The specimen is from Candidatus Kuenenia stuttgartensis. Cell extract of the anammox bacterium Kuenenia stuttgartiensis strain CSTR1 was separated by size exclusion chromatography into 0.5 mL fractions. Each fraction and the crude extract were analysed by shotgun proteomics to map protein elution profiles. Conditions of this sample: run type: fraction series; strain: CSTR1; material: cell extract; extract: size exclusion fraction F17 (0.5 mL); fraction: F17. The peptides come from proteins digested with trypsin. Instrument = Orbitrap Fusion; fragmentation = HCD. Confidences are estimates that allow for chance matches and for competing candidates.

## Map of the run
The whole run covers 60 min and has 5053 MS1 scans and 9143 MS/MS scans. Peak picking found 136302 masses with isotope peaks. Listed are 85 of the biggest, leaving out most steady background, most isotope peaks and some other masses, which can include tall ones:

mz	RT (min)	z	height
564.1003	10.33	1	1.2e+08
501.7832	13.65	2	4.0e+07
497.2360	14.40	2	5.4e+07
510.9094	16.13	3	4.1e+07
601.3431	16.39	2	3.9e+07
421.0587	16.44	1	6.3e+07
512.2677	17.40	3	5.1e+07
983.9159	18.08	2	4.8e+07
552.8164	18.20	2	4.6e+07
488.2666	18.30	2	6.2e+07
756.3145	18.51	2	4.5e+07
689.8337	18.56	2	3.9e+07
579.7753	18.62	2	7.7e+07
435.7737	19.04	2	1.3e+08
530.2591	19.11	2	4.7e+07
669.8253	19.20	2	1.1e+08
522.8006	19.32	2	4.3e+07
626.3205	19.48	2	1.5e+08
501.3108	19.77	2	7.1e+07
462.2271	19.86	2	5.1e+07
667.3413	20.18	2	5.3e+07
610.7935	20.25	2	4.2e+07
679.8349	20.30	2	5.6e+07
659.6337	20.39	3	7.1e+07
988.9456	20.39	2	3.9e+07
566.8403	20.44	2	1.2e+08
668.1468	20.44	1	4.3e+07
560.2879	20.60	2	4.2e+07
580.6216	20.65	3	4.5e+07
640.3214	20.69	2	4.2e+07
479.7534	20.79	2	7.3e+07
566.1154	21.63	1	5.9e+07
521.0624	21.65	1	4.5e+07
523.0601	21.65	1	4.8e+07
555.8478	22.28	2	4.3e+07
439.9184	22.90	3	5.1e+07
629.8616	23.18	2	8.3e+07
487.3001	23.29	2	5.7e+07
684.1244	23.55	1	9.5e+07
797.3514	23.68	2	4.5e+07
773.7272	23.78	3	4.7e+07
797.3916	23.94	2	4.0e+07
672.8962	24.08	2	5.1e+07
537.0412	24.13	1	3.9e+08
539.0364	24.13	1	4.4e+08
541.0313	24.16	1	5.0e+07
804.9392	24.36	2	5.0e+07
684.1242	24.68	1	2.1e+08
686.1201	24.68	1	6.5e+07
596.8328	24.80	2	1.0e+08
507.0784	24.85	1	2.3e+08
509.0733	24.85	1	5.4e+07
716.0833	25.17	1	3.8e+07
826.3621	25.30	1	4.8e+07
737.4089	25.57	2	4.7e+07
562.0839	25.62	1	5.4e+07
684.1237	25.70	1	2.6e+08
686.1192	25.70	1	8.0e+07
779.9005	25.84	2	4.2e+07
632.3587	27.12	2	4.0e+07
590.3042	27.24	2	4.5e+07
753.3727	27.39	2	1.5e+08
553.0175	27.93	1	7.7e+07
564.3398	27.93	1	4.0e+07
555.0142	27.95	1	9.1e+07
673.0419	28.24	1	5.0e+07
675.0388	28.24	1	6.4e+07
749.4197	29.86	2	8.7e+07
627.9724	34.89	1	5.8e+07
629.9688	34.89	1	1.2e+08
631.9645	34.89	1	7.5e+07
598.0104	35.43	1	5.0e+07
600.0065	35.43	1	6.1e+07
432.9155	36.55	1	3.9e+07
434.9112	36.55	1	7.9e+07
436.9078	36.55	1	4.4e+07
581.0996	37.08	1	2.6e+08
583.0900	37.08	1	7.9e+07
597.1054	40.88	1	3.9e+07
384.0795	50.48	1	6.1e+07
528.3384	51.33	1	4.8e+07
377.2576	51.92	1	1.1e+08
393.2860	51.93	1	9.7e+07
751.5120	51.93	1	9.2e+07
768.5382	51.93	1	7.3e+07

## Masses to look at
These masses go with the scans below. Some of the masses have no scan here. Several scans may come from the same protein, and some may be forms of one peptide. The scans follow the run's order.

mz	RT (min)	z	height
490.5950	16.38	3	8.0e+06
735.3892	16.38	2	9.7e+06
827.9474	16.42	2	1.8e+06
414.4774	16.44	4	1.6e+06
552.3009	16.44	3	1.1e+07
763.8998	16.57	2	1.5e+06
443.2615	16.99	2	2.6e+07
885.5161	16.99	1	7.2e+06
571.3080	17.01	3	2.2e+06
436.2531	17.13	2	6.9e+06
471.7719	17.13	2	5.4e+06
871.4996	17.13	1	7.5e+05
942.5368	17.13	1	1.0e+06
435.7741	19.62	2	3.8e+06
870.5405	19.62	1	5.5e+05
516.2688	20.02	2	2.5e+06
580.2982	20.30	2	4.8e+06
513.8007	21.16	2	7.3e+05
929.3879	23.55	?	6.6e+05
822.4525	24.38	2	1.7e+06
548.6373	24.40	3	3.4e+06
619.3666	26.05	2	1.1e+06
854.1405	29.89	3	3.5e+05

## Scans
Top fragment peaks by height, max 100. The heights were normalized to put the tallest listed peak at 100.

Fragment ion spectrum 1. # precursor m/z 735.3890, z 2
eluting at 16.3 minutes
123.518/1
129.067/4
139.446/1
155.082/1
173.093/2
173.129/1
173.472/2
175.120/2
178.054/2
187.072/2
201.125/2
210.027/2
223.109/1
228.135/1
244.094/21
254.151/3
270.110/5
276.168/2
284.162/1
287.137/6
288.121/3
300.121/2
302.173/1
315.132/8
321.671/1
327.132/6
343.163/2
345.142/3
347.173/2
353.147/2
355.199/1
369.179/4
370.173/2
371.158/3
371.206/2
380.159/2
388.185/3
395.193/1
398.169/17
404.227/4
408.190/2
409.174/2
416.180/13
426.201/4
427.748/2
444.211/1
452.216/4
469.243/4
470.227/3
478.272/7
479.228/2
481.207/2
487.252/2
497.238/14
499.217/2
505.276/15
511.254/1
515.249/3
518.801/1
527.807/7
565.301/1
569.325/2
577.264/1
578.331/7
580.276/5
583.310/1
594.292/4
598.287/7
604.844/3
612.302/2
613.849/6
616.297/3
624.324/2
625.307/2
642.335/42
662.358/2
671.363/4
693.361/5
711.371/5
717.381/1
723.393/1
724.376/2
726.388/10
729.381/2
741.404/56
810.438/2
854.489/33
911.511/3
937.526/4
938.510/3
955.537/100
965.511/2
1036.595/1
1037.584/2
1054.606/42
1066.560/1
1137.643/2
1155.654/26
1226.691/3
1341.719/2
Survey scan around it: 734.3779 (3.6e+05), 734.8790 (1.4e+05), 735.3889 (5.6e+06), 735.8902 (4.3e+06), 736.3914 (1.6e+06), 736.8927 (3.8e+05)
Peak annotations: y8 955.537 | y6 741.404 | y5 642.335 | y9 1054.606 | y7 854.489 | y10 1155.654 | b3 244.094 | b5-H2O 398.169 | y4 505.276 | b6-H2O 497.238 | b5 416.180 | p-H2O++ 726.388 | b4 315.132 | y10++ 578.331 | y8++ 478.272 | b7-H2O 598.287 | y9++ 527.807 | y11++ 613.849 | a4 287.137 | b8-H2O 711.371 | internal DAT-H2O 270.110 | y3 404.227 | y8-H2O 937.526 | b2 129.067 | y12++ 671.363 | b7 616.297 | b6 515.249 | y11 1226.691 | y8-NH3 938.510 | a5 388.185 | y11-H2O++ 604.844 | internal DAT 288.121 | y1 175.120 | b10 965.511 | y2 276.168 | y7++ 427.748 | y5-H2O 624.324 | y12-H2O++ 662.358 | internal AD 187.072 | y10-H2O 1137.643 | y5-NH3 625.307 | b8 729.381 | internal TV 201.125 | y10-H2O++ 569.325 | y9-NH3 1037.584 | a6 487.252 | internal AT 173.093 | y6-NH3 724.376 | y12 1341.719 | b9-H2O 810.438 | internal TVT 302.173 | y6-H2O 723.393 | internal TV-CO 173.129 | y9-H2O++ 518.801 | y9-H2O 1036.595 | b11 1066.560 | internal TVT-H2O 284.162 | internal AT-H2O 155.082
Best match: GADATVTIVHTQTR (0.99)
From: Bifunctional protein FolD (folD, Q1Q648, Kuenenia stuttgartiensis)

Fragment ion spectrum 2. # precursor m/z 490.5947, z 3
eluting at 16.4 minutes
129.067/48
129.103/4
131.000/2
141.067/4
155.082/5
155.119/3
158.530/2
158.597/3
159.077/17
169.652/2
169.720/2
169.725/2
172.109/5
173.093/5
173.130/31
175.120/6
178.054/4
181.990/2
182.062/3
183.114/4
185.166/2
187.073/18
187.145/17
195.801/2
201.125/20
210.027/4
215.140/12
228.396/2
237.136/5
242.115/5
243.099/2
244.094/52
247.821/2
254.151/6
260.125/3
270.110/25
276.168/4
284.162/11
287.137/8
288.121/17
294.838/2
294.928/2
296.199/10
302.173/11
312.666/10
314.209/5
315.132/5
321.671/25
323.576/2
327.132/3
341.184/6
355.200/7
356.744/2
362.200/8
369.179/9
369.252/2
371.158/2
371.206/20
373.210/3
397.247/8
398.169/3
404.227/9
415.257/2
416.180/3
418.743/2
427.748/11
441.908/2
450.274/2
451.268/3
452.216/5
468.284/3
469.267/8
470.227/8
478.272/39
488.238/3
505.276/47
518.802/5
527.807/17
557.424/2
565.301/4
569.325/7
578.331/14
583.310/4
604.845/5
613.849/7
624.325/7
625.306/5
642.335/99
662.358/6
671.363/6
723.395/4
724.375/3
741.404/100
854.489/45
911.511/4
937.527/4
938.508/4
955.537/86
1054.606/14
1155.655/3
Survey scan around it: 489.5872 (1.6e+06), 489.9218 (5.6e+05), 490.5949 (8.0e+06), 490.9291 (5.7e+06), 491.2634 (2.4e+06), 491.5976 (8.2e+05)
The same neutral mass as scan 1, at another charge and at about the same time. Shared peaks include scan 1's y8, y8++, y9, y9++, y10, y10++, y11++ and y12++.
Peak annotations: y6 741.404 | y5 642.335 | y8 955.537 | b3 244.094 | b2 129.067 | y4 505.276 | y7 854.489 | y8++ 478.272 | internal TV-CO 173.130 | internal DAT-H2O 270.110 | y5++ 321.671 | y6++ 371.206 | internal TV 201.125 | internal AD 187.073 | internal TI-CO 187.145 | internal DAT 288.121 | y9++ 527.807 | internal AD-CO 159.077 | y10++ 578.331 | y9 1054.606 | internal TI 215.140 | y7++ 427.748 | internal TVT 302.173 | internal TVT-H2O 284.162 | y5-H2O++ 312.666 | internal VTI-H2O 296.199 | y3 404.227 | a4 287.137 | y6-H2O++ 362.200 | y8-H2O++ 469.267 | y10-H2O++ 569.325 | y11++ 613.849 | y5-H2O 624.325 | y12++ 671.363 | y1 175.120 | y12-H2O++ 662.358 | b4 315.132 | internal VTI 314.209 | internal AT 173.093 | internal VH 237.136 | y9-H2O++ 518.802 | y11-H2O++ 604.845 | internal AT-H2O 155.082 | y5-NH3 625.306 | internal TV-H2O 183.114 | y6-H2O 723.395 | y8-H2O 937.527 | y8-NH3 938.508 | y2 276.168 | b5-H2O 398.169 | internal ATVT 373.210 | y6-NH3 724.375 | y10 1155.655 | b5 416.180 | internal TIVH 451.268 | internal TVTI 415.257 | y7-H2O++ 418.743
Best match: GADATVTIVHTQTR (0.99)
From: Bifunctional protein FolD (folD, Q1Q648, Kuenenia stuttgartiensis)

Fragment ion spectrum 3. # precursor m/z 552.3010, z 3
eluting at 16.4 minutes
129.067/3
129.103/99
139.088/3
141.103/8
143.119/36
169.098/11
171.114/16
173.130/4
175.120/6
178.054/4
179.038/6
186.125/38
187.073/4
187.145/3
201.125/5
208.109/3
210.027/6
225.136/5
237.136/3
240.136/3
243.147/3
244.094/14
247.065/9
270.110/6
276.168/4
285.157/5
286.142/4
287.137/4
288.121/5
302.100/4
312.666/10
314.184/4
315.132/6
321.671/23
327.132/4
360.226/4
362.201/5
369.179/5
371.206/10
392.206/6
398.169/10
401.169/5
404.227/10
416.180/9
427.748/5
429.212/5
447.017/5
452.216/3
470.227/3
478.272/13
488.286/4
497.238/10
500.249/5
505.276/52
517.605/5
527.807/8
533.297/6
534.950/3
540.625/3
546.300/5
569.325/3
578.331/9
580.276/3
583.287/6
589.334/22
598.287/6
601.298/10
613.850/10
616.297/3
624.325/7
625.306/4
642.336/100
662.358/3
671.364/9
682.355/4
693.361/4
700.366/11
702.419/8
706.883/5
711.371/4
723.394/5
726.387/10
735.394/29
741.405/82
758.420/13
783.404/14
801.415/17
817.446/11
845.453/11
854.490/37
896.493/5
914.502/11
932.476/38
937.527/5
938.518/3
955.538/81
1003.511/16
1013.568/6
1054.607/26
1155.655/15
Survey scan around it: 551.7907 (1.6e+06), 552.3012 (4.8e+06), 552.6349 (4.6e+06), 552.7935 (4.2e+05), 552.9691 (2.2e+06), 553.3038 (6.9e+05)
Relative to scan 1, this peptide measures about 185.12 Da heavier. Shared peaks include scan 1's y8, y8++, y9, y9++, y10, y10++, y11++ and y12++. Shifted by that mass: scan 1's b2 to 314.184 (b4 here), b3 to 429.212 (b5 here), b4 to 500.249 (b6 here), b5 to 601.298 (b7 here), b6 to 700.366 (b8 here).
Peak annotations: y5 642.336 | y6 741.405 | y8 955.538 | y4 505.276 | b2 186.125 | y7 854.490 | y14++ 735.394 | y9 1054.607 | y5++ 321.671 | b9 801.415 | y10 1155.655 | b9-H2O 783.404 | internal GAD 244.094 | y8++ 478.272 | b8 700.366 | b2-NH3 169.098 | b10 914.502 | y5-H2O++ 312.666 | y14-H2O++ 726.387 | y11++ 613.850 | y6++ 371.206 | b7 601.298 | y3 404.227 | y12++ 671.364 | y10++ 578.331 | y9++ 527.807 | y5-H2O 624.325 | internal DAT-H2O 270.110 | y1 175.120 | b11 1013.568 | y15+++ 533.297 | internal GADA 315.132 | b7-H2O 583.287 | b9-H2O++ 392.206 | y6-H2O++ 362.201 | p-H2O+++ 546.300 | y8-H2O 937.527 | b3-H2O 225.136 | y13++ 706.883 | b5 429.212 | y7++ 427.748 | internal DAT 288.121 | b6 500.249 | b10-H2O 896.493 | y6-H2O 723.394 | internal TV 201.125 | b4 314.184 | y2 276.168 | internal AD 187.073 | y5-NH3 625.306 | b8-H2O 682.355 | internal TV-CO 173.130 | y12-H2O++ 662.358 | b3 243.147 | y10-H2O++ 569.325 | internal VH 237.136 | internal GA 129.067 | y8-NH3 938.518
Best match: GKGADATVTIVHTQTR (0.99)
From: Bifunctional protein FolD (folD, Q1Q648, Kuenenia stuttgartiensis)

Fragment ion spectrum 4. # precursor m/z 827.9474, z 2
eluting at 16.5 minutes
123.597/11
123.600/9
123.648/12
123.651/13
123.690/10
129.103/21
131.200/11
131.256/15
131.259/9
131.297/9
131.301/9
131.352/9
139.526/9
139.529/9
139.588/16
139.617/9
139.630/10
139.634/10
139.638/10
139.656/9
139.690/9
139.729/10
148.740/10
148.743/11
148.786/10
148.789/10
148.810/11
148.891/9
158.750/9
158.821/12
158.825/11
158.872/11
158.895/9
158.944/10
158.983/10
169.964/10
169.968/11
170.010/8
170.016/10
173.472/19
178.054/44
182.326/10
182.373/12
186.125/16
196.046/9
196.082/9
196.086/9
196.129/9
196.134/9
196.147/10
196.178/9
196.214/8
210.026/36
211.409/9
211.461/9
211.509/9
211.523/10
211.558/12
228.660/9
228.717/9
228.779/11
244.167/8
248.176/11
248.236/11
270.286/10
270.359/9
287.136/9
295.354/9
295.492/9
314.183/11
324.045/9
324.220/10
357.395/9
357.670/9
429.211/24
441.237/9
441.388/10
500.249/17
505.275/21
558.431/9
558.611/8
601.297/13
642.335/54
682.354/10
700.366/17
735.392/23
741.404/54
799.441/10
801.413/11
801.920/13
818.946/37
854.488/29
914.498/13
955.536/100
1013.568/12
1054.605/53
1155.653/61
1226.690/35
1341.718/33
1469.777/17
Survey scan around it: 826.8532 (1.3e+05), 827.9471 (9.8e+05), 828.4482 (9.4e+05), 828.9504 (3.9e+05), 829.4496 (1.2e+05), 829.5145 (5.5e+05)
The same neutral mass as scan 3, at another charge and at about the same time. Recurring here: that scan's y4, y5, y6, y7, y8, y9, y10 and y14++.
Peak annotations: y8 955.536 | y10 1155.653 | y6 741.404 | y5 642.335 | y9 1054.605 | p-H2O++ 818.946 | y11 1226.690 | y12 1341.718 | y7 854.488 | b5 429.211 | y14++ 735.392 | y4 505.275 | y14 1469.777 | b6 500.249 | b8 700.366 | b2 186.125 | b7 601.297 | b10 914.498 | b11 1013.568 | b9 801.413 | b4 314.183 | b8-H2O 682.354 | y15++ 799.441
Best match: GKGADATVTIVHTQTR (0.99)
From: Bifunctional protein FolD (folD, Q1Q648, Kuenenia stuttgartiensis)

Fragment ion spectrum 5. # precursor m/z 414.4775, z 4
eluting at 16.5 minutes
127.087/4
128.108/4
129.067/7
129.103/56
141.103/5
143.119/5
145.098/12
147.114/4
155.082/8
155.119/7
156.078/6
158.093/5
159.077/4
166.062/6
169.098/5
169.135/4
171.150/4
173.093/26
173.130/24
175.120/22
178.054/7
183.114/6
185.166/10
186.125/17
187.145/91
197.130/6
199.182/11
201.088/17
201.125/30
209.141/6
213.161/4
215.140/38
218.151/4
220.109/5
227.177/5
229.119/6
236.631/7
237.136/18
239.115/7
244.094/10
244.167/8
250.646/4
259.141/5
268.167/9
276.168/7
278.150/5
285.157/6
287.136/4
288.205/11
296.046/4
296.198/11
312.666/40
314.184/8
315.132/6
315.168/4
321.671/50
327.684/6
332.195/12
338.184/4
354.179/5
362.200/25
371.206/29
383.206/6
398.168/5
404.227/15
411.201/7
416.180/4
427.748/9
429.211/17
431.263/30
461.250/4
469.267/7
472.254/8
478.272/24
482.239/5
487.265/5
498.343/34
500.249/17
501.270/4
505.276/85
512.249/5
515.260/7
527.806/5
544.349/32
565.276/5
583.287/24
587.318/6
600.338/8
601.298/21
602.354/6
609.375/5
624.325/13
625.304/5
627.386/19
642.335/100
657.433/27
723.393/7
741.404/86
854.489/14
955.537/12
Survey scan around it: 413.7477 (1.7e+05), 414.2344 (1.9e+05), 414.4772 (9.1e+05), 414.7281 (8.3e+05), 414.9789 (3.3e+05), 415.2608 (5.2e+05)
The same neutral mass as scan 3, at another charge and at about the same time. The peaks in common include scan 3's y5++, y6, y6++, y7, y7++, y8, y8++ and y9++.
Peak annotations: y5 642.335 | internal TI-CO 187.145 | y6 741.404 | y4 505.276 | y5++ 321.671 | y5-H2O++ 312.666 | internal TI 215.140 | internal TV 201.125 | y6++ 371.206 | internal AT 173.093 | y6-H2O++ 362.200 | y8++ 478.272 | b7-H2O 583.287 | internal TV-CO 173.130 | y1 175.120 | b7 601.298 | internal VH 237.136 | b6 500.249 | b5 429.211 | b2 186.125 | y3 404.227 | y7 854.489 | y5-H2O 624.325 | internal AT-CO 145.098 | y8 955.537 | internal GAD 244.094 | internal IV-CO 185.166 | y7++ 427.748 | internal AT-H2O 155.082 | a6 472.254 | b4 314.184 | b5-H2O 411.201 | y8-H2O++ 469.267 | y6-H2O 723.393 | y2 276.168 | internal HT 239.115 | internal GA 129.067 | internal TI-H2O 197.130 | internal TV-H2O 183.114 | internal VH-CO 209.141 | internal GADA 315.132 | y4-H2O 487.265 | b6-H2O 482.239 | y1-NH3 158.093 | b2-NH3 169.098 | y5-NH3 625.304 | y9++ 527.806 | y2-NH3 259.141 | internal IV 213.161 | internal VHT 338.184
Best match: GKGADATVTIVHTQTR (0.99)
From: Bifunctional protein FolD (folD, Q1Q648, Kuenenia stuttgartiensis)

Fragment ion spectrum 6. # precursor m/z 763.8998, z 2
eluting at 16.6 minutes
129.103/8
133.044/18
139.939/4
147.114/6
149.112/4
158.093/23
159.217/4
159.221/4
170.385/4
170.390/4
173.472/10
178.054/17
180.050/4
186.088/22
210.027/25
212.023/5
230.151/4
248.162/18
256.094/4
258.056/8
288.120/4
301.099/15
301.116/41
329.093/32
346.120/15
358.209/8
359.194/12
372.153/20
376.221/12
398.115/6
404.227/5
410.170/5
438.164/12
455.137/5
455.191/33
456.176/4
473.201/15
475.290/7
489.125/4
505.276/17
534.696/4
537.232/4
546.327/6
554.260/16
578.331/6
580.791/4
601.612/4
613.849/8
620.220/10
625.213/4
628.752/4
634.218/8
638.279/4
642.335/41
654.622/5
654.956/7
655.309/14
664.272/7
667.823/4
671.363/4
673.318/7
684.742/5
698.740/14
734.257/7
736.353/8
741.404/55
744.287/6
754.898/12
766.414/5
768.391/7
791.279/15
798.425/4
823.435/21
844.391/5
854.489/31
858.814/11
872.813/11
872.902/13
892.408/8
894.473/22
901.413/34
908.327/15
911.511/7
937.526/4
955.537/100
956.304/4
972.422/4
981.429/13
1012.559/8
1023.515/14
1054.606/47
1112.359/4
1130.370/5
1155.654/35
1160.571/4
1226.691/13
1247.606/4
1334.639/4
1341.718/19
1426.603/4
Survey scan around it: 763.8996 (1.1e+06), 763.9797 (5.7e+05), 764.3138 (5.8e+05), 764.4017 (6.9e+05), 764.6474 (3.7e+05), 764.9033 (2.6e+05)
Compared with scan 1, the neutral mass is about 57.02 Da heavier. Shared peaks include that scan's y8, y9, y10, y10++, y11, y11++, y12 and y12++. Shifted by that mass: scan 1's b2 to 186.088, b3 to 301.116, b4 to 372.153, b5 to 473.201, b7 to 673.318.
Peak annotations: y8 955.537 | y6 741.404 | y9 1054.606 | y5 642.335 | b3 301.116 | y10 1155.654 | b5-H2O 455.191 | y7 854.489 | a2 158.093 | b2 186.088 | b4 372.153 | y12 1341.718 | y4 505.276 | b6-H2O 554.260 | b5 473.201 | b7-H2O 655.309 | y11 1226.691 | p-H2O++ 754.898 | y11++ 613.849 | b7 673.318 | b8-H2O 768.391 | y10++ 578.331 | y3 404.227 | y12++ 671.363 | y8-H2O 937.526 | internal DAT 288.120
Best match: [Carbamidomethyl]-GADATVTIVHTQTR (0.70)
From: Bifunctional protein FolD (folD, Q1Q648, Kuenenia stuttgartiensis), if the peptide is right

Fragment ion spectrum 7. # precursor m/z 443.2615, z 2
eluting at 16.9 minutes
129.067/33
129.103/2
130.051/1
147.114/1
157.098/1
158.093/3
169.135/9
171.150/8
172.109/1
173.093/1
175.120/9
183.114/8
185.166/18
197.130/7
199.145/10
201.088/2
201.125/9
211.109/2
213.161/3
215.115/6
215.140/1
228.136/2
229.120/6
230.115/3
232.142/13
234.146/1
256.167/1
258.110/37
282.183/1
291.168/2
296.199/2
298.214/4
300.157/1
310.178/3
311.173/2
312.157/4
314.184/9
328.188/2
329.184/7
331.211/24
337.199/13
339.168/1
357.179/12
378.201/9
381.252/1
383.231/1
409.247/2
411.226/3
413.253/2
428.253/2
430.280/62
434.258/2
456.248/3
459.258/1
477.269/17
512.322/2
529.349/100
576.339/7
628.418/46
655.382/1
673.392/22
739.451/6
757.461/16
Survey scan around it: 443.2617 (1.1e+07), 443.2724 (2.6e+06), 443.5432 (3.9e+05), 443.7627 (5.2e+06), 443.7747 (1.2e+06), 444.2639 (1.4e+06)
Peak annotations: y5 529.349 | y4 430.280 | y6 628.418 | b3 258.110 | b2 129.067 | y3 331.211 | y7 757.461 | y2 232.142 | b4 357.179 | internal VV 199.145 | internal EV-CO 201.125 | y1 175.120 | y3-NH3 314.184 | internal VV-CO 171.150 | a4 329.184 | y2-NH3 215.115 | internal EV 229.120 | y7-H2O 739.451 | internal VVV 298.214 | a3 230.115 | y1-NH3 158.093 | b5 456.248 | internal EVV-H2O 310.178 | a5 428.253 | internal AE 201.088 | y4-NH3 413.253 | p-H2O++ 434.258 | internal EVV 328.188 | internal EV-H2O 211.109 | internal VG-CO 129.103 | y5-NH3 512.322 | b4-H2O 339.168 | internal VG 157.098 | internal AE-CO 173.093 | internal AEV 300.157 | internal VVG 256.167
Best match: GAEVVVVGR (0.99)
From: Bifunctional protein FolD (folD, Q1Q648, Kuenenia stuttgartiensis)

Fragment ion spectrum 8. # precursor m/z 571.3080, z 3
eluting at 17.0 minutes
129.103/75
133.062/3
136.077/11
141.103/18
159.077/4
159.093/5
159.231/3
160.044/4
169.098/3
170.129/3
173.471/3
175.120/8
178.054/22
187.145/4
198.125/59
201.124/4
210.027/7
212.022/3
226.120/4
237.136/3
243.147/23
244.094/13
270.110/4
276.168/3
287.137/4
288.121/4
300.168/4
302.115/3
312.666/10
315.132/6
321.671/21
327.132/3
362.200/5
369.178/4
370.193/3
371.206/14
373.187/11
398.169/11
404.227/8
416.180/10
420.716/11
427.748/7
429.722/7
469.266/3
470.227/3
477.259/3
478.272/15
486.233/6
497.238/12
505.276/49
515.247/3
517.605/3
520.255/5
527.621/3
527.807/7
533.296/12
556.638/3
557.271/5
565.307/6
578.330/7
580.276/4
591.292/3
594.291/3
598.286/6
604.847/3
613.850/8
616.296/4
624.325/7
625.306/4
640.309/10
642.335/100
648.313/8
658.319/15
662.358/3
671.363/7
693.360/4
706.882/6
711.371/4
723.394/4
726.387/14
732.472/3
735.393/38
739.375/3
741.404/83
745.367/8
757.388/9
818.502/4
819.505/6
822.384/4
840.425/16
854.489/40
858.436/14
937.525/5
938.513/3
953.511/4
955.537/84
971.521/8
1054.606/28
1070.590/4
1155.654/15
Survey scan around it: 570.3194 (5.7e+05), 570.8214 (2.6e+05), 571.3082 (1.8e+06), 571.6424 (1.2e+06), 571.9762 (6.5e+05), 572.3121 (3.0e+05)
Relative to scan 3, the neutral mass is about 57.02 Da heavier. Shared peaks include scan 3's y9++, y10, y10++, y11++, y12++, y13++, y14++ and y15+++. Shifted by that mass: scan 3's b2 to 243.147, b3 to 300.168, b4 to 371.206, b5 to 486.233, b6 to 557.271.
Peak annotations: y5 642.335 | y8 955.537 | y6 741.404 | y4 505.276 | y7 854.489 | y14++ 735.393 | y9 1054.606 | b2 243.147 | y5++ 321.671 | b9-H2O 840.425 | y8++ 478.272 | y10 1155.654 | b7 658.319 | b4 371.206 | b9 858.436 | y14-H2O++ 726.387 | internal GAD 244.094 | y15+++ 533.296 | b9-H2O++ 420.716 | y5-H2O++ 312.666 | b7-H2O 640.309 | b8 757.388 | y11++ 613.850 | y3 404.227 | y1 175.120 | b10 971.521 | y10++ 578.330 | y12++ 671.363 | y9++ 527.807 | y7++ 427.748 | b9++ 429.722 | y5-H2O 624.325 | internal GADA 315.132 | p-H2O+++ 565.307 | b5 486.233 | y13++ 706.882 | y6-H2O++ 362.200 | y8-H2O 937.525 | b6 557.271 | internal DAT-H2O 270.110 | b3 300.168 | y5-NH3 625.306 | y6-H2O 723.394 | b2-NH3 226.120 | internal DAT 288.121 | b10-H2O 953.511 | internal TV 201.124 | b11 1070.590 | y8-NH3 938.513 | b10-H2O++ 477.259 | internal VH 237.136 | y2 276.168 | b8-H2O++ 370.193 | b8-H2O 739.375 | y11-H2O++ 604.847 | y12-H2O++ 662.358 | y8-H2O++ 469.266
Best match: [Carbamidomethyl]-GKGADATVTIVHTQTR (0.65) / GK[Carbamidomethyl]GADATVTIVHTQTR (0.05)
From: Bifunctional protein FolD (folD, Q1Q648, Kuenenia stuttgartiensis), if the peptide is right

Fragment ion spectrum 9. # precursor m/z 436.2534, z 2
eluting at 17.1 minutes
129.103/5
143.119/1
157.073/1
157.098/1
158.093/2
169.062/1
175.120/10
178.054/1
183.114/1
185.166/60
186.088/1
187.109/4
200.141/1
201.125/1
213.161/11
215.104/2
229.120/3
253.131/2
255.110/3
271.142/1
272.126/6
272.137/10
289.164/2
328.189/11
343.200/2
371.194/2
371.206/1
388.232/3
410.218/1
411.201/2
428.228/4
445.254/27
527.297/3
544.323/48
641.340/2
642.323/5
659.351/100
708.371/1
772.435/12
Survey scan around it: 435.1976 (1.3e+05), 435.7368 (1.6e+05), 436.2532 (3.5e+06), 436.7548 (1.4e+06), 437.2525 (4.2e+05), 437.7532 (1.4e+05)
Peak annotations: y6 659.351 | a2 185.166 | y5 544.323 | y4 445.254 | y7 772.435 | b2 213.161 | b3 328.189 | y1 175.120 | y2-NH3 272.137 | internal DVG 272.126 | y6-NH3 642.323 | internal VG-CO 129.103 | internal DV-CO 187.109 | y4-NH3 428.228 | internal ID 229.120 | y3 388.232 | y5-NH3 527.297 | internal DV 215.104 | y2 289.164 | y6-H2O 641.340 | y1-NH3 158.093 | internal DVGV 371.194 | internal ID-CO 201.125 | internal VG 157.098 | internal GVN 271.142 | y3-NH3 371.206
Best match: VIDVGVNR (0.99)
From: Bifunctional protein FolD (folD, Q1Q648, Kuenenia stuttgartiensis)

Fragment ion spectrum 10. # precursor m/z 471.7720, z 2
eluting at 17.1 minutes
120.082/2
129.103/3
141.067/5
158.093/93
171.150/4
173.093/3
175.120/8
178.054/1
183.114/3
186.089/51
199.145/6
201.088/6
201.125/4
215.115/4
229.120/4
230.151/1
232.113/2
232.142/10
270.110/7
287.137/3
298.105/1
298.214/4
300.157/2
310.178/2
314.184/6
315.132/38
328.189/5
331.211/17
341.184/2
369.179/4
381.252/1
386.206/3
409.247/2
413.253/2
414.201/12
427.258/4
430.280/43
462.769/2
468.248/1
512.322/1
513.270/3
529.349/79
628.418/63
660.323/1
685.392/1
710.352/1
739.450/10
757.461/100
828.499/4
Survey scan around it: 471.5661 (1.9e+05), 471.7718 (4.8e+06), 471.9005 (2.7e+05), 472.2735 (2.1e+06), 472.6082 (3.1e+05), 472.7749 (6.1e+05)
Against scan 7, the neutral mass is about 57.02 Da heavier. The peaks in common include that scan's y1, y2, y3, y4, y5, y6 and y7. Moved by the same mass: scan 7's b2 to 186.089, b3 to 315.132, b4 to 414.201, b5 to 513.270.
Peak annotations: y7 757.461 | a2 158.093 | y5 529.349 | y6 628.418 | b2 186.089 | y4 430.280 | b3 315.132 | y3 331.211 | b4 414.201 | y7-H2O 739.450 | y2 232.142 | y1 175.120 | y3-NH3 314.184 | internal VV 199.145 | internal AE 201.088 | internal EVV 328.189 | internal EV-CO 201.125 | y2-NH3 215.115 | internal VV-CO 171.150 | y8 828.499 | internal EV 229.120 | internal VVV 298.214 | internal EVVV 427.258 | a4 386.206 | b5 513.270 | a3 287.137 | internal AE-CO 173.093 | y4-NH3 413.253 | internal AEV 300.157 | internal EVV-H2O 310.178 | p-H2O++ 462.769 | y5-NH3 512.322
Best match: [Carbamidomethyl]-GAEVVVVGR (0.85)
From: Bifunctional protein FolD (folD, Q1Q648, Kuenenia stuttgartiensis)

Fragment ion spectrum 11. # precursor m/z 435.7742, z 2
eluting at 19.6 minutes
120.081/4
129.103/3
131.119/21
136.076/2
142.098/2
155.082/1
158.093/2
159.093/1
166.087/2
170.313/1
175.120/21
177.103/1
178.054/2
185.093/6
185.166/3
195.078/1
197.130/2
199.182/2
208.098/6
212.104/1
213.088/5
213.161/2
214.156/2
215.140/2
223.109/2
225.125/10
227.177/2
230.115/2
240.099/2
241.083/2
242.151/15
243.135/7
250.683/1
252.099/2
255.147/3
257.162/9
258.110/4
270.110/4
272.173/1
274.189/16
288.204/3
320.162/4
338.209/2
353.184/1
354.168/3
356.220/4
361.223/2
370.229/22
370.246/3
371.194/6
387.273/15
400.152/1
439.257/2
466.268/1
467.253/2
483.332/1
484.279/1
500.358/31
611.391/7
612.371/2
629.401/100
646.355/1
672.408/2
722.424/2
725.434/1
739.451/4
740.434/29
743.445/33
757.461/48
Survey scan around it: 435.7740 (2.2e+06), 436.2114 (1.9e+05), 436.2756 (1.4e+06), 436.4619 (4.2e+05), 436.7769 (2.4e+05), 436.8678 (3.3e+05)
Peak annotations: y5 629.401 | y6 757.461 | y4 500.358 | y6-NH3 740.434 | y6-H2O++ 370.229 | y1 175.120 | y2 274.189 | y3 387.273 | b2 242.151 | b2-NH3 225.125 | y2-NH3 257.162 | y5-H2O 611.391 | internal EL 243.135 | b3 371.194 | internal ELI 356.220 | internal QE 258.110 | y6-H2O 739.451 | y3-NH3 370.246 | b3-NH3 354.168 | internal IV-CO 185.166 | y1-NH3 158.093 | internal IV 213.161 | internal EL-CO 215.140 | internal QE-H2O 240.099 | a2 214.156 | internal QE-CO 230.115 | b4-NH3 467.253 | y5-NH3 612.371 | internal LI-CO 199.182 | internal LI 227.177 | internal ELI-H2O 338.209 | b3-H2O 353.184 | b4-H2O 466.268 | b4 484.279 | y4-NH3 483.332 | y4++ 250.683
Best match: IQELIVR (0.99)
From: Bifunctional protein FolD (folD, Q1Q648, Kuenenia stuttgartiensis)

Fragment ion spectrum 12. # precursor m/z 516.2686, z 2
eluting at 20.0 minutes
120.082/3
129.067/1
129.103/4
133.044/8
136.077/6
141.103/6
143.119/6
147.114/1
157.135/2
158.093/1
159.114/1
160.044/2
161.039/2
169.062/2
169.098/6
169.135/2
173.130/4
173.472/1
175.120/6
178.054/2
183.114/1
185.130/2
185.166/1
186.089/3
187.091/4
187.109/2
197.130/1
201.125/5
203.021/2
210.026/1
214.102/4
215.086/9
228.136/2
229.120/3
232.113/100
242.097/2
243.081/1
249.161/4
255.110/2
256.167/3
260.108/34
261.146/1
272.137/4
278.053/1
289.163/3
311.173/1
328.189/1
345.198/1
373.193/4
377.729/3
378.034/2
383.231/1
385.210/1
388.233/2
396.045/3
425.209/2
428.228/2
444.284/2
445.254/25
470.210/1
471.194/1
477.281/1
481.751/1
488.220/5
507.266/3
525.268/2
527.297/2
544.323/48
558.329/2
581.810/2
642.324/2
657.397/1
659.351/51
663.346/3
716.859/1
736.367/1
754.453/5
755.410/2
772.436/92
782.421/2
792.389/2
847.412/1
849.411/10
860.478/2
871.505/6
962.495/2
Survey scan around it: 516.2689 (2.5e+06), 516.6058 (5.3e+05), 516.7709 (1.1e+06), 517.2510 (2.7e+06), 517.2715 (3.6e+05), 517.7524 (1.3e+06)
Compared with scan 9, this peptide measures about 160.03 Da heavier. Shared peaks include scan 9's y1, y2, y3, y4, y5, y6 and y7. Moved by the same mass: that scan's b2 to 373.193 (b3 here), b3 to 488.220 (b4 here).
Peak annotations: a2 232.113 | y7 772.436 | y6 659.351 | y5 544.323 | b2 260.108 | y4 445.254 | a1 133.044 | y1 175.120 | y8 871.505 | b4 488.220 | internal ID-CO 201.125 | y2-NH3 272.137 | b3 373.193 | internal VGV 256.167 | y2 289.163 | p-H2O++ 507.266 | internal ID 229.120 | y6-NH3 642.324 | y4-NH3 428.228 | y7-NH3 755.410 | y3 388.233 | b2-H2O 242.097 | y5-NH3 527.297 | a3 345.198 | b4-H2O 470.210 | y1-NH3 158.093 | internal IDVG 385.210 | internal VID 328.189
Best match: C[Carbamidomethyl]VIDVGVNR (0.99)
From: Bifunctional protein FolD (folD, Q1Q648, Kuenenia stuttgartiensis)

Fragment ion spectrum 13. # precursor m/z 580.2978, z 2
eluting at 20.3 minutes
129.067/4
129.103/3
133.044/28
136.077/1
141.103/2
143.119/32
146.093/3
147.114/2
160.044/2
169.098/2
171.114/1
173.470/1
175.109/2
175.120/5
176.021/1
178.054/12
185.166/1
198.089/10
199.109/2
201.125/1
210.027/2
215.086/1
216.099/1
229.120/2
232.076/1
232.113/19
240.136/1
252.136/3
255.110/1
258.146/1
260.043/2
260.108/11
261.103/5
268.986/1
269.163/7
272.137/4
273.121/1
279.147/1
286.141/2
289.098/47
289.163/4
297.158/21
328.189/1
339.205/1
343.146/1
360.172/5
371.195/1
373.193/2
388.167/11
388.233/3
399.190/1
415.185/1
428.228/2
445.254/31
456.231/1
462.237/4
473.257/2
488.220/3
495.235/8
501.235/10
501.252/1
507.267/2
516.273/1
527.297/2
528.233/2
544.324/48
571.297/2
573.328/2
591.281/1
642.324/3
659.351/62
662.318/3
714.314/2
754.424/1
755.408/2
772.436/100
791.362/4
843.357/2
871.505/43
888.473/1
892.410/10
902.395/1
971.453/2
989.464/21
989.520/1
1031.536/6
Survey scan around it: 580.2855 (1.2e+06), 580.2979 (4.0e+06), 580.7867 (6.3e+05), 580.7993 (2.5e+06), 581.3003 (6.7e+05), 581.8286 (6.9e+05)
Against scan 12, this peptide measures about 128.06 Da heavier. Recurring here: that scan's y1, y2, y3, y4, y5, y6, y7 and y8. Shifted by that mass: scan 12's b2 to 388.167 (b4 here), b3 to 501.252 (b5 here).
Peak annotations: y7 772.436 | y6 659.351 | y5 544.324 | b3 289.098 | y8 871.505 | y4 445.254 | imm(C(cam)) 133.044 | internal C[Carbamidomethyl]V-CO 232.113 | internal C[Carbamidomethyl]V 260.108 | b4 388.167 | y9 1031.536 | a3 261.103 | y1 175.120 | a4 360.172 | y2 289.163 | y2-NH3 272.137 | b2 129.067 | y3 388.233 | y6-NH3 642.324 | internal C[Carbamidomethyl]VID 488.220 | internal ID 229.120 | y7-NH3 755.408 | y5-NH3 527.297 | internal C[Carbamidomethyl]VI 373.193 | y4-NH3 428.228 | a5 473.257 | p-H2O++ 571.297 | y9-H2O++ 507.267 | internal ID-CO 201.125 | y7-H2O 754.424 | y9++ 516.273 | internal DVGV 371.195 | internal AC[Carbamidomethyl] 232.076 | internal VID 328.189 | b5 501.252
Best match: GAC[Carbamidomethyl]VIDVGVNR (0.99)
From: Bifunctional protein FolD (folD, Q1Q648, Kuenenia stuttgartiensis)

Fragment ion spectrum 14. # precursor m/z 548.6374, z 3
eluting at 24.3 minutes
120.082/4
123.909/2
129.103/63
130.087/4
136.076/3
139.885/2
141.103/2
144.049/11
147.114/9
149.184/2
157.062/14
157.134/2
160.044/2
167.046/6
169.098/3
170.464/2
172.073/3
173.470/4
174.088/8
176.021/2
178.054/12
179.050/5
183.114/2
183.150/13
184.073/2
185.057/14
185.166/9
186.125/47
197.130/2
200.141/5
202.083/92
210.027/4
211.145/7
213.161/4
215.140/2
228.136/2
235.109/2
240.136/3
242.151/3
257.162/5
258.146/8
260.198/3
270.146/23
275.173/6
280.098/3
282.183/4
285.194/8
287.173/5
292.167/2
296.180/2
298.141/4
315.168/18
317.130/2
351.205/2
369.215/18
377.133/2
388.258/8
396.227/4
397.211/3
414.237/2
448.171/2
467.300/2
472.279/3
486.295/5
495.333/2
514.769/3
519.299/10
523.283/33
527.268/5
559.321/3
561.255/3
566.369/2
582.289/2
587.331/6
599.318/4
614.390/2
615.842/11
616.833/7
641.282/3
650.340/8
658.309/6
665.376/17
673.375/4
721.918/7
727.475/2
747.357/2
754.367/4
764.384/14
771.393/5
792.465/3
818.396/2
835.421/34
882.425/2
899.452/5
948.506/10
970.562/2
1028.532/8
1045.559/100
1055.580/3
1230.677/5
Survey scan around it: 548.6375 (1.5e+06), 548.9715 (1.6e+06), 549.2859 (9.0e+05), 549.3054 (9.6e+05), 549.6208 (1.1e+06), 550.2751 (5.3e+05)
Peak annotations: y9 1045.559 | b2 202.083 | y1-H2O 129.103 | internal GK 186.125 | y7 835.421 | y9++ 523.283 | b3 315.168 | y12++ 665.376 | b2-NH3 185.057 | y6 764.384 | internal PI-CO 183.150 | y11++ 615.842 | y4 519.299 | y8 948.506 | internal IV-CO 185.166 | y1 147.114 | y5 650.340 | a2 174.088 | y2-NH3 258.146 | y3 388.258 | y9-NH3 1028.532 | internal VGK 285.194 | y13++ 721.918 | internal PI 211.145 | y2 275.173 | internal PIANMM 658.309 | y10++ 587.331 | internal NI-CO 200.141 | a3 287.173 | y2-H2O 257.162 | y11 1230.677 | internal PIANM 527.268 | y1-NH3 130.087 | internal PIA 282.183 | b3-NH3 298.141 | internal IV 213.161 | b4-H2O 396.227 | internal LQ 242.151 | y9-NH3++ 514.769 | b8-NH3 792.465 | b4-NH3 397.211 | internal NMM 377.133 | b2-H2O 184.073 | y7-NH3 818.396 | internal NI 228.136 | internal ANMM 448.171 | internal ANM 317.130 | y6-NH3 747.357 | b4 414.237
Best match: SNIVGKPIANMMLQK (0.99)
From: Bifunctional protein FolD (folD, Q1Q648, Kuenenia stuttgartiensis)

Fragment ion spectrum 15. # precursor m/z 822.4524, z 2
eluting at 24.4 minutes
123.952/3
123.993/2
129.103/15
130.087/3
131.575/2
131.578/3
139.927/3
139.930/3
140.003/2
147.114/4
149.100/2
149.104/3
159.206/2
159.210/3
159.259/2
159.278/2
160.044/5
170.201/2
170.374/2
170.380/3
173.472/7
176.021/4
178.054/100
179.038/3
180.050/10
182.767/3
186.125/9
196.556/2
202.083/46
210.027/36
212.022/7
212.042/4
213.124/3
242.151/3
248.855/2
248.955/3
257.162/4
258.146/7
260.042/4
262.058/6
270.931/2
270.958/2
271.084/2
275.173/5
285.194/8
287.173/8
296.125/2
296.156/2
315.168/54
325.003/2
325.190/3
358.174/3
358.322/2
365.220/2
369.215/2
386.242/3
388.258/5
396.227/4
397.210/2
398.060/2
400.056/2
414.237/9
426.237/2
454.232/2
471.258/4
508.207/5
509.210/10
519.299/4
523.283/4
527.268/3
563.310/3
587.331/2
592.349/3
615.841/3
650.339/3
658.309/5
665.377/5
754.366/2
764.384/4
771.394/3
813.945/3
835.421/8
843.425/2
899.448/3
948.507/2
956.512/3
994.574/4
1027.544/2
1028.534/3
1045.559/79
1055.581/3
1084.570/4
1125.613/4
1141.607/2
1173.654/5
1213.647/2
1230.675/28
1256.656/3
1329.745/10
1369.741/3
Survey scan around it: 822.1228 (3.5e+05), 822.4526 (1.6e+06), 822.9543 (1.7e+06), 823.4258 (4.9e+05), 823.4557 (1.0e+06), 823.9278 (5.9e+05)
Same neutral mass as scan 14, at another charge and at about the same time. Recurring here: scan 14's y7, y8, y9, y9++, y10++, y11, y11++ and y12++.
Peak annotations: y9 1045.559 | b3 315.168 | b2 202.083 | y11 1230.675 | y1-H2O 129.103 | y12 1329.745 | b4 414.237 | internal GK 186.125 | y7 835.421 | a3 287.173 | internal VGK 285.194 | y2-NH3 258.146 | y3 388.258 | y10 1173.654 | y12++ 665.377 | y2 275.173 | internal PIANMM 658.309 | y6 764.384 | y4 519.299 | y2-H2O 257.162 | y1 147.114 | b4-H2O 396.227 | b5 471.258 | b11 1125.613 | y9++ 523.283 | b10 994.574 | internal PIANM 527.268 | p-NH3++ 813.945 | y9-NH3 1028.534 | b12 1256.656 | b11++ 563.310 | b13 1369.741 | y5 650.339 | internal LQ 242.151 | y1-NH3 130.087 | y11++ 615.841 | a4 386.242 | y11-NH3 1213.647 | y10++ 587.331 | b4-NH3 397.210 | b5-NH3 454.232 | y8 948.507
Best match: SNIVGKPIANMMLQK (0.99)
From: Bifunctional protein FolD (folD, Q1Q648, Kuenenia stuttgartiensis)

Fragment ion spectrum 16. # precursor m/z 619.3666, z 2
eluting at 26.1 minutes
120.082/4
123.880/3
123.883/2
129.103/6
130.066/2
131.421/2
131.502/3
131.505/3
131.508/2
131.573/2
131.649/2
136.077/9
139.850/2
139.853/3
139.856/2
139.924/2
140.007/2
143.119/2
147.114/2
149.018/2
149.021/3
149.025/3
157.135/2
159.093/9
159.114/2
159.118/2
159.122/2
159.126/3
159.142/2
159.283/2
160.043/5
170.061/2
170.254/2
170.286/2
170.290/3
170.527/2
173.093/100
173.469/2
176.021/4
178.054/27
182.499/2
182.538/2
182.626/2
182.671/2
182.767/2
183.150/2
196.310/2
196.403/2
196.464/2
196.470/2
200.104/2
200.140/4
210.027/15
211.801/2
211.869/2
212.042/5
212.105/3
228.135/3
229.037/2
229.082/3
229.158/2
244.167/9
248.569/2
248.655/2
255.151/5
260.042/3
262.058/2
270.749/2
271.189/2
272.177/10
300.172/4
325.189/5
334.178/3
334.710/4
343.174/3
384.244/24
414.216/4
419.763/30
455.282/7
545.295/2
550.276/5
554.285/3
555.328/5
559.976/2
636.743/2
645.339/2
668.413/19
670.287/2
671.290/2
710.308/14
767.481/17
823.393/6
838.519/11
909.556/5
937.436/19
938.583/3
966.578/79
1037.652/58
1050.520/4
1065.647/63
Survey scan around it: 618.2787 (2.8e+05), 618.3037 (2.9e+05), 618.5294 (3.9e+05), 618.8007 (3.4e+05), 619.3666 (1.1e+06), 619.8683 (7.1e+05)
Peak annotations: y2 173.093 | b10 966.578 | b11 1065.647 | a11 1037.652 | b8++ 419.763 | b7++ 384.244 | b6 668.413 | b7 767.481 | b8 838.519 | b9++ 455.282 | b9 909.556 | b5 555.328 | internal AGVP 325.189 | b6++ 334.710 | internal AGV 228.135 | b3 343.174 | a10 938.583 | internal AAG 200.104
Best match: RADVLIVAAGVPG (0.99)
From: Bifunctional protein FolD (folD, Q1Q648, Kuenenia stuttgartiensis)

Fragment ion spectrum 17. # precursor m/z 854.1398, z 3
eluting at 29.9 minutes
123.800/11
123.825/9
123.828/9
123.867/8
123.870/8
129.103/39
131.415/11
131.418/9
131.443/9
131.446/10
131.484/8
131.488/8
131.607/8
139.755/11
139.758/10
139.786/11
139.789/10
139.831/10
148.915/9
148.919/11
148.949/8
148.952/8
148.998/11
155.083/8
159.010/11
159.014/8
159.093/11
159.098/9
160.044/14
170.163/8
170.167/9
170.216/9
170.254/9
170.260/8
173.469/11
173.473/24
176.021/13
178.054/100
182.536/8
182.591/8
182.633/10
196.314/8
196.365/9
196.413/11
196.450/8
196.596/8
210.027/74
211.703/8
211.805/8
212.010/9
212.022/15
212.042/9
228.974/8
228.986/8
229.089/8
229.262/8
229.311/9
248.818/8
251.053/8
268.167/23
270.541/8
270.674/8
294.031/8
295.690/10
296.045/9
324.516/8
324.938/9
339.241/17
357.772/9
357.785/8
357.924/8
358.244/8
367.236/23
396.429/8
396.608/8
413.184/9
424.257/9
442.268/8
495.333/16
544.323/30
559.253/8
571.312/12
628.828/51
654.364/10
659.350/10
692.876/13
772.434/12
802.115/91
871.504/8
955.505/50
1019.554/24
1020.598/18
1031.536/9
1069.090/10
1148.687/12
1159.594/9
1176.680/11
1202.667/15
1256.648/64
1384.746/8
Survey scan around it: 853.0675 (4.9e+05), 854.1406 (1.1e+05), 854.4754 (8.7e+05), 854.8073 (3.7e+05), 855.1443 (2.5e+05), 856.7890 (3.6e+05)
Against scan 13, this peptide measures about 1400.82 Da heavier. Recurring here: scan 13's y5, y6, y7, y8 and y9.
Peak annotations: y22+++ 802.115 | y12 1256.648 | y12++ 628.828 | y17++ 955.505 | a2 129.103 | y5 544.323 | y18++ 1019.554 | internal VPGL 367.236 | internal PGL 268.167 | internal IKP 339.241 | internal PGLVK 495.333 | y22++ 1202.667 | y13++ 692.876 | y7 772.434 | a11 1148.687 | b11 1176.680 | imm(W) 159.093 | internal PEWIK 654.364 | y6 659.350 | y19++ 1069.090 | y9 1031.536 | y11 1159.594 | b5 424.257 | internal PEW 413.184 | y13 1384.746 | y8 871.504
Best match: GVPGLVKPEWIKPGAC[Carbamidomethyl]VIDVGVNR (0.99)
From: Bifunctional protein FolD (folD, Q1Q648, Kuenenia stuttgartiensis)

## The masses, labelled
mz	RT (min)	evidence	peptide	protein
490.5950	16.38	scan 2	GADATVTIVHTQTR	folD
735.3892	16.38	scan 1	GADATVTIVHTQTR	folD
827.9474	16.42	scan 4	GKGADATVTIVHTQTR	folD
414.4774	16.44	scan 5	GKGADATVTIVHTQTR	folD
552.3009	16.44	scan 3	GKGADATVTIVHTQTR	folD
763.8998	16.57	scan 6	[Carbamidomethyl]-GADATVTIVHTQTR (uncertain)	folD, if the peptide is right
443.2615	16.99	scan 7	GAEVVVVGR	folD
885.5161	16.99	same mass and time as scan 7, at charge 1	GAEVVVVGR	folD
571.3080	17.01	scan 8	[Carbamidomethyl]-GKGADATVTIVHTQTR (uncertain)	folD, if the peptide is right
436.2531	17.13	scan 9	VIDVGVNR	folD
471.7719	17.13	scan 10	[Carbamidomethyl]-GAEVVVVGR	folD
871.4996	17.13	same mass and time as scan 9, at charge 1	VIDVGVNR	folD
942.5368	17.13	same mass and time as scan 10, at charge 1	[Carbamidomethyl]-GAEVVVVGR	folD
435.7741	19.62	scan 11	IQELIVR	folD
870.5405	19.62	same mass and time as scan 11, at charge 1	IQELIVR	folD
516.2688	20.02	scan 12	C[Carbamidomethyl]VIDVGVNR	folD
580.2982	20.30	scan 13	GAC[Carbamidomethyl]VIDVGVNR	folD
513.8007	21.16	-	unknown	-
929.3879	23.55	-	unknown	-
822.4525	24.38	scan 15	SNIVGKPIANMMLQK	folD
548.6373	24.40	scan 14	SNIVGKPIANMMLQK	folD
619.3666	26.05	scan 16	RADVLIVAAGVPG	folD
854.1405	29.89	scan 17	GVPGLVKPEWIKPGAC[Carbamidomethyl]VIDVGVNR	folD

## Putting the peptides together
- Scans 1, 2, 3, 4, 5, 7, 9, 10, 11, 12, 13, 14, 15, 16 and 17: 10 peptides of Bifunctional protein FolD (folD, Q1Q648, Kuenenia stuttgartiensis). These scans cover residues 148-154, 161-200 and 208-240 of its 303 residues. Scans 6 and 8 may belong here too.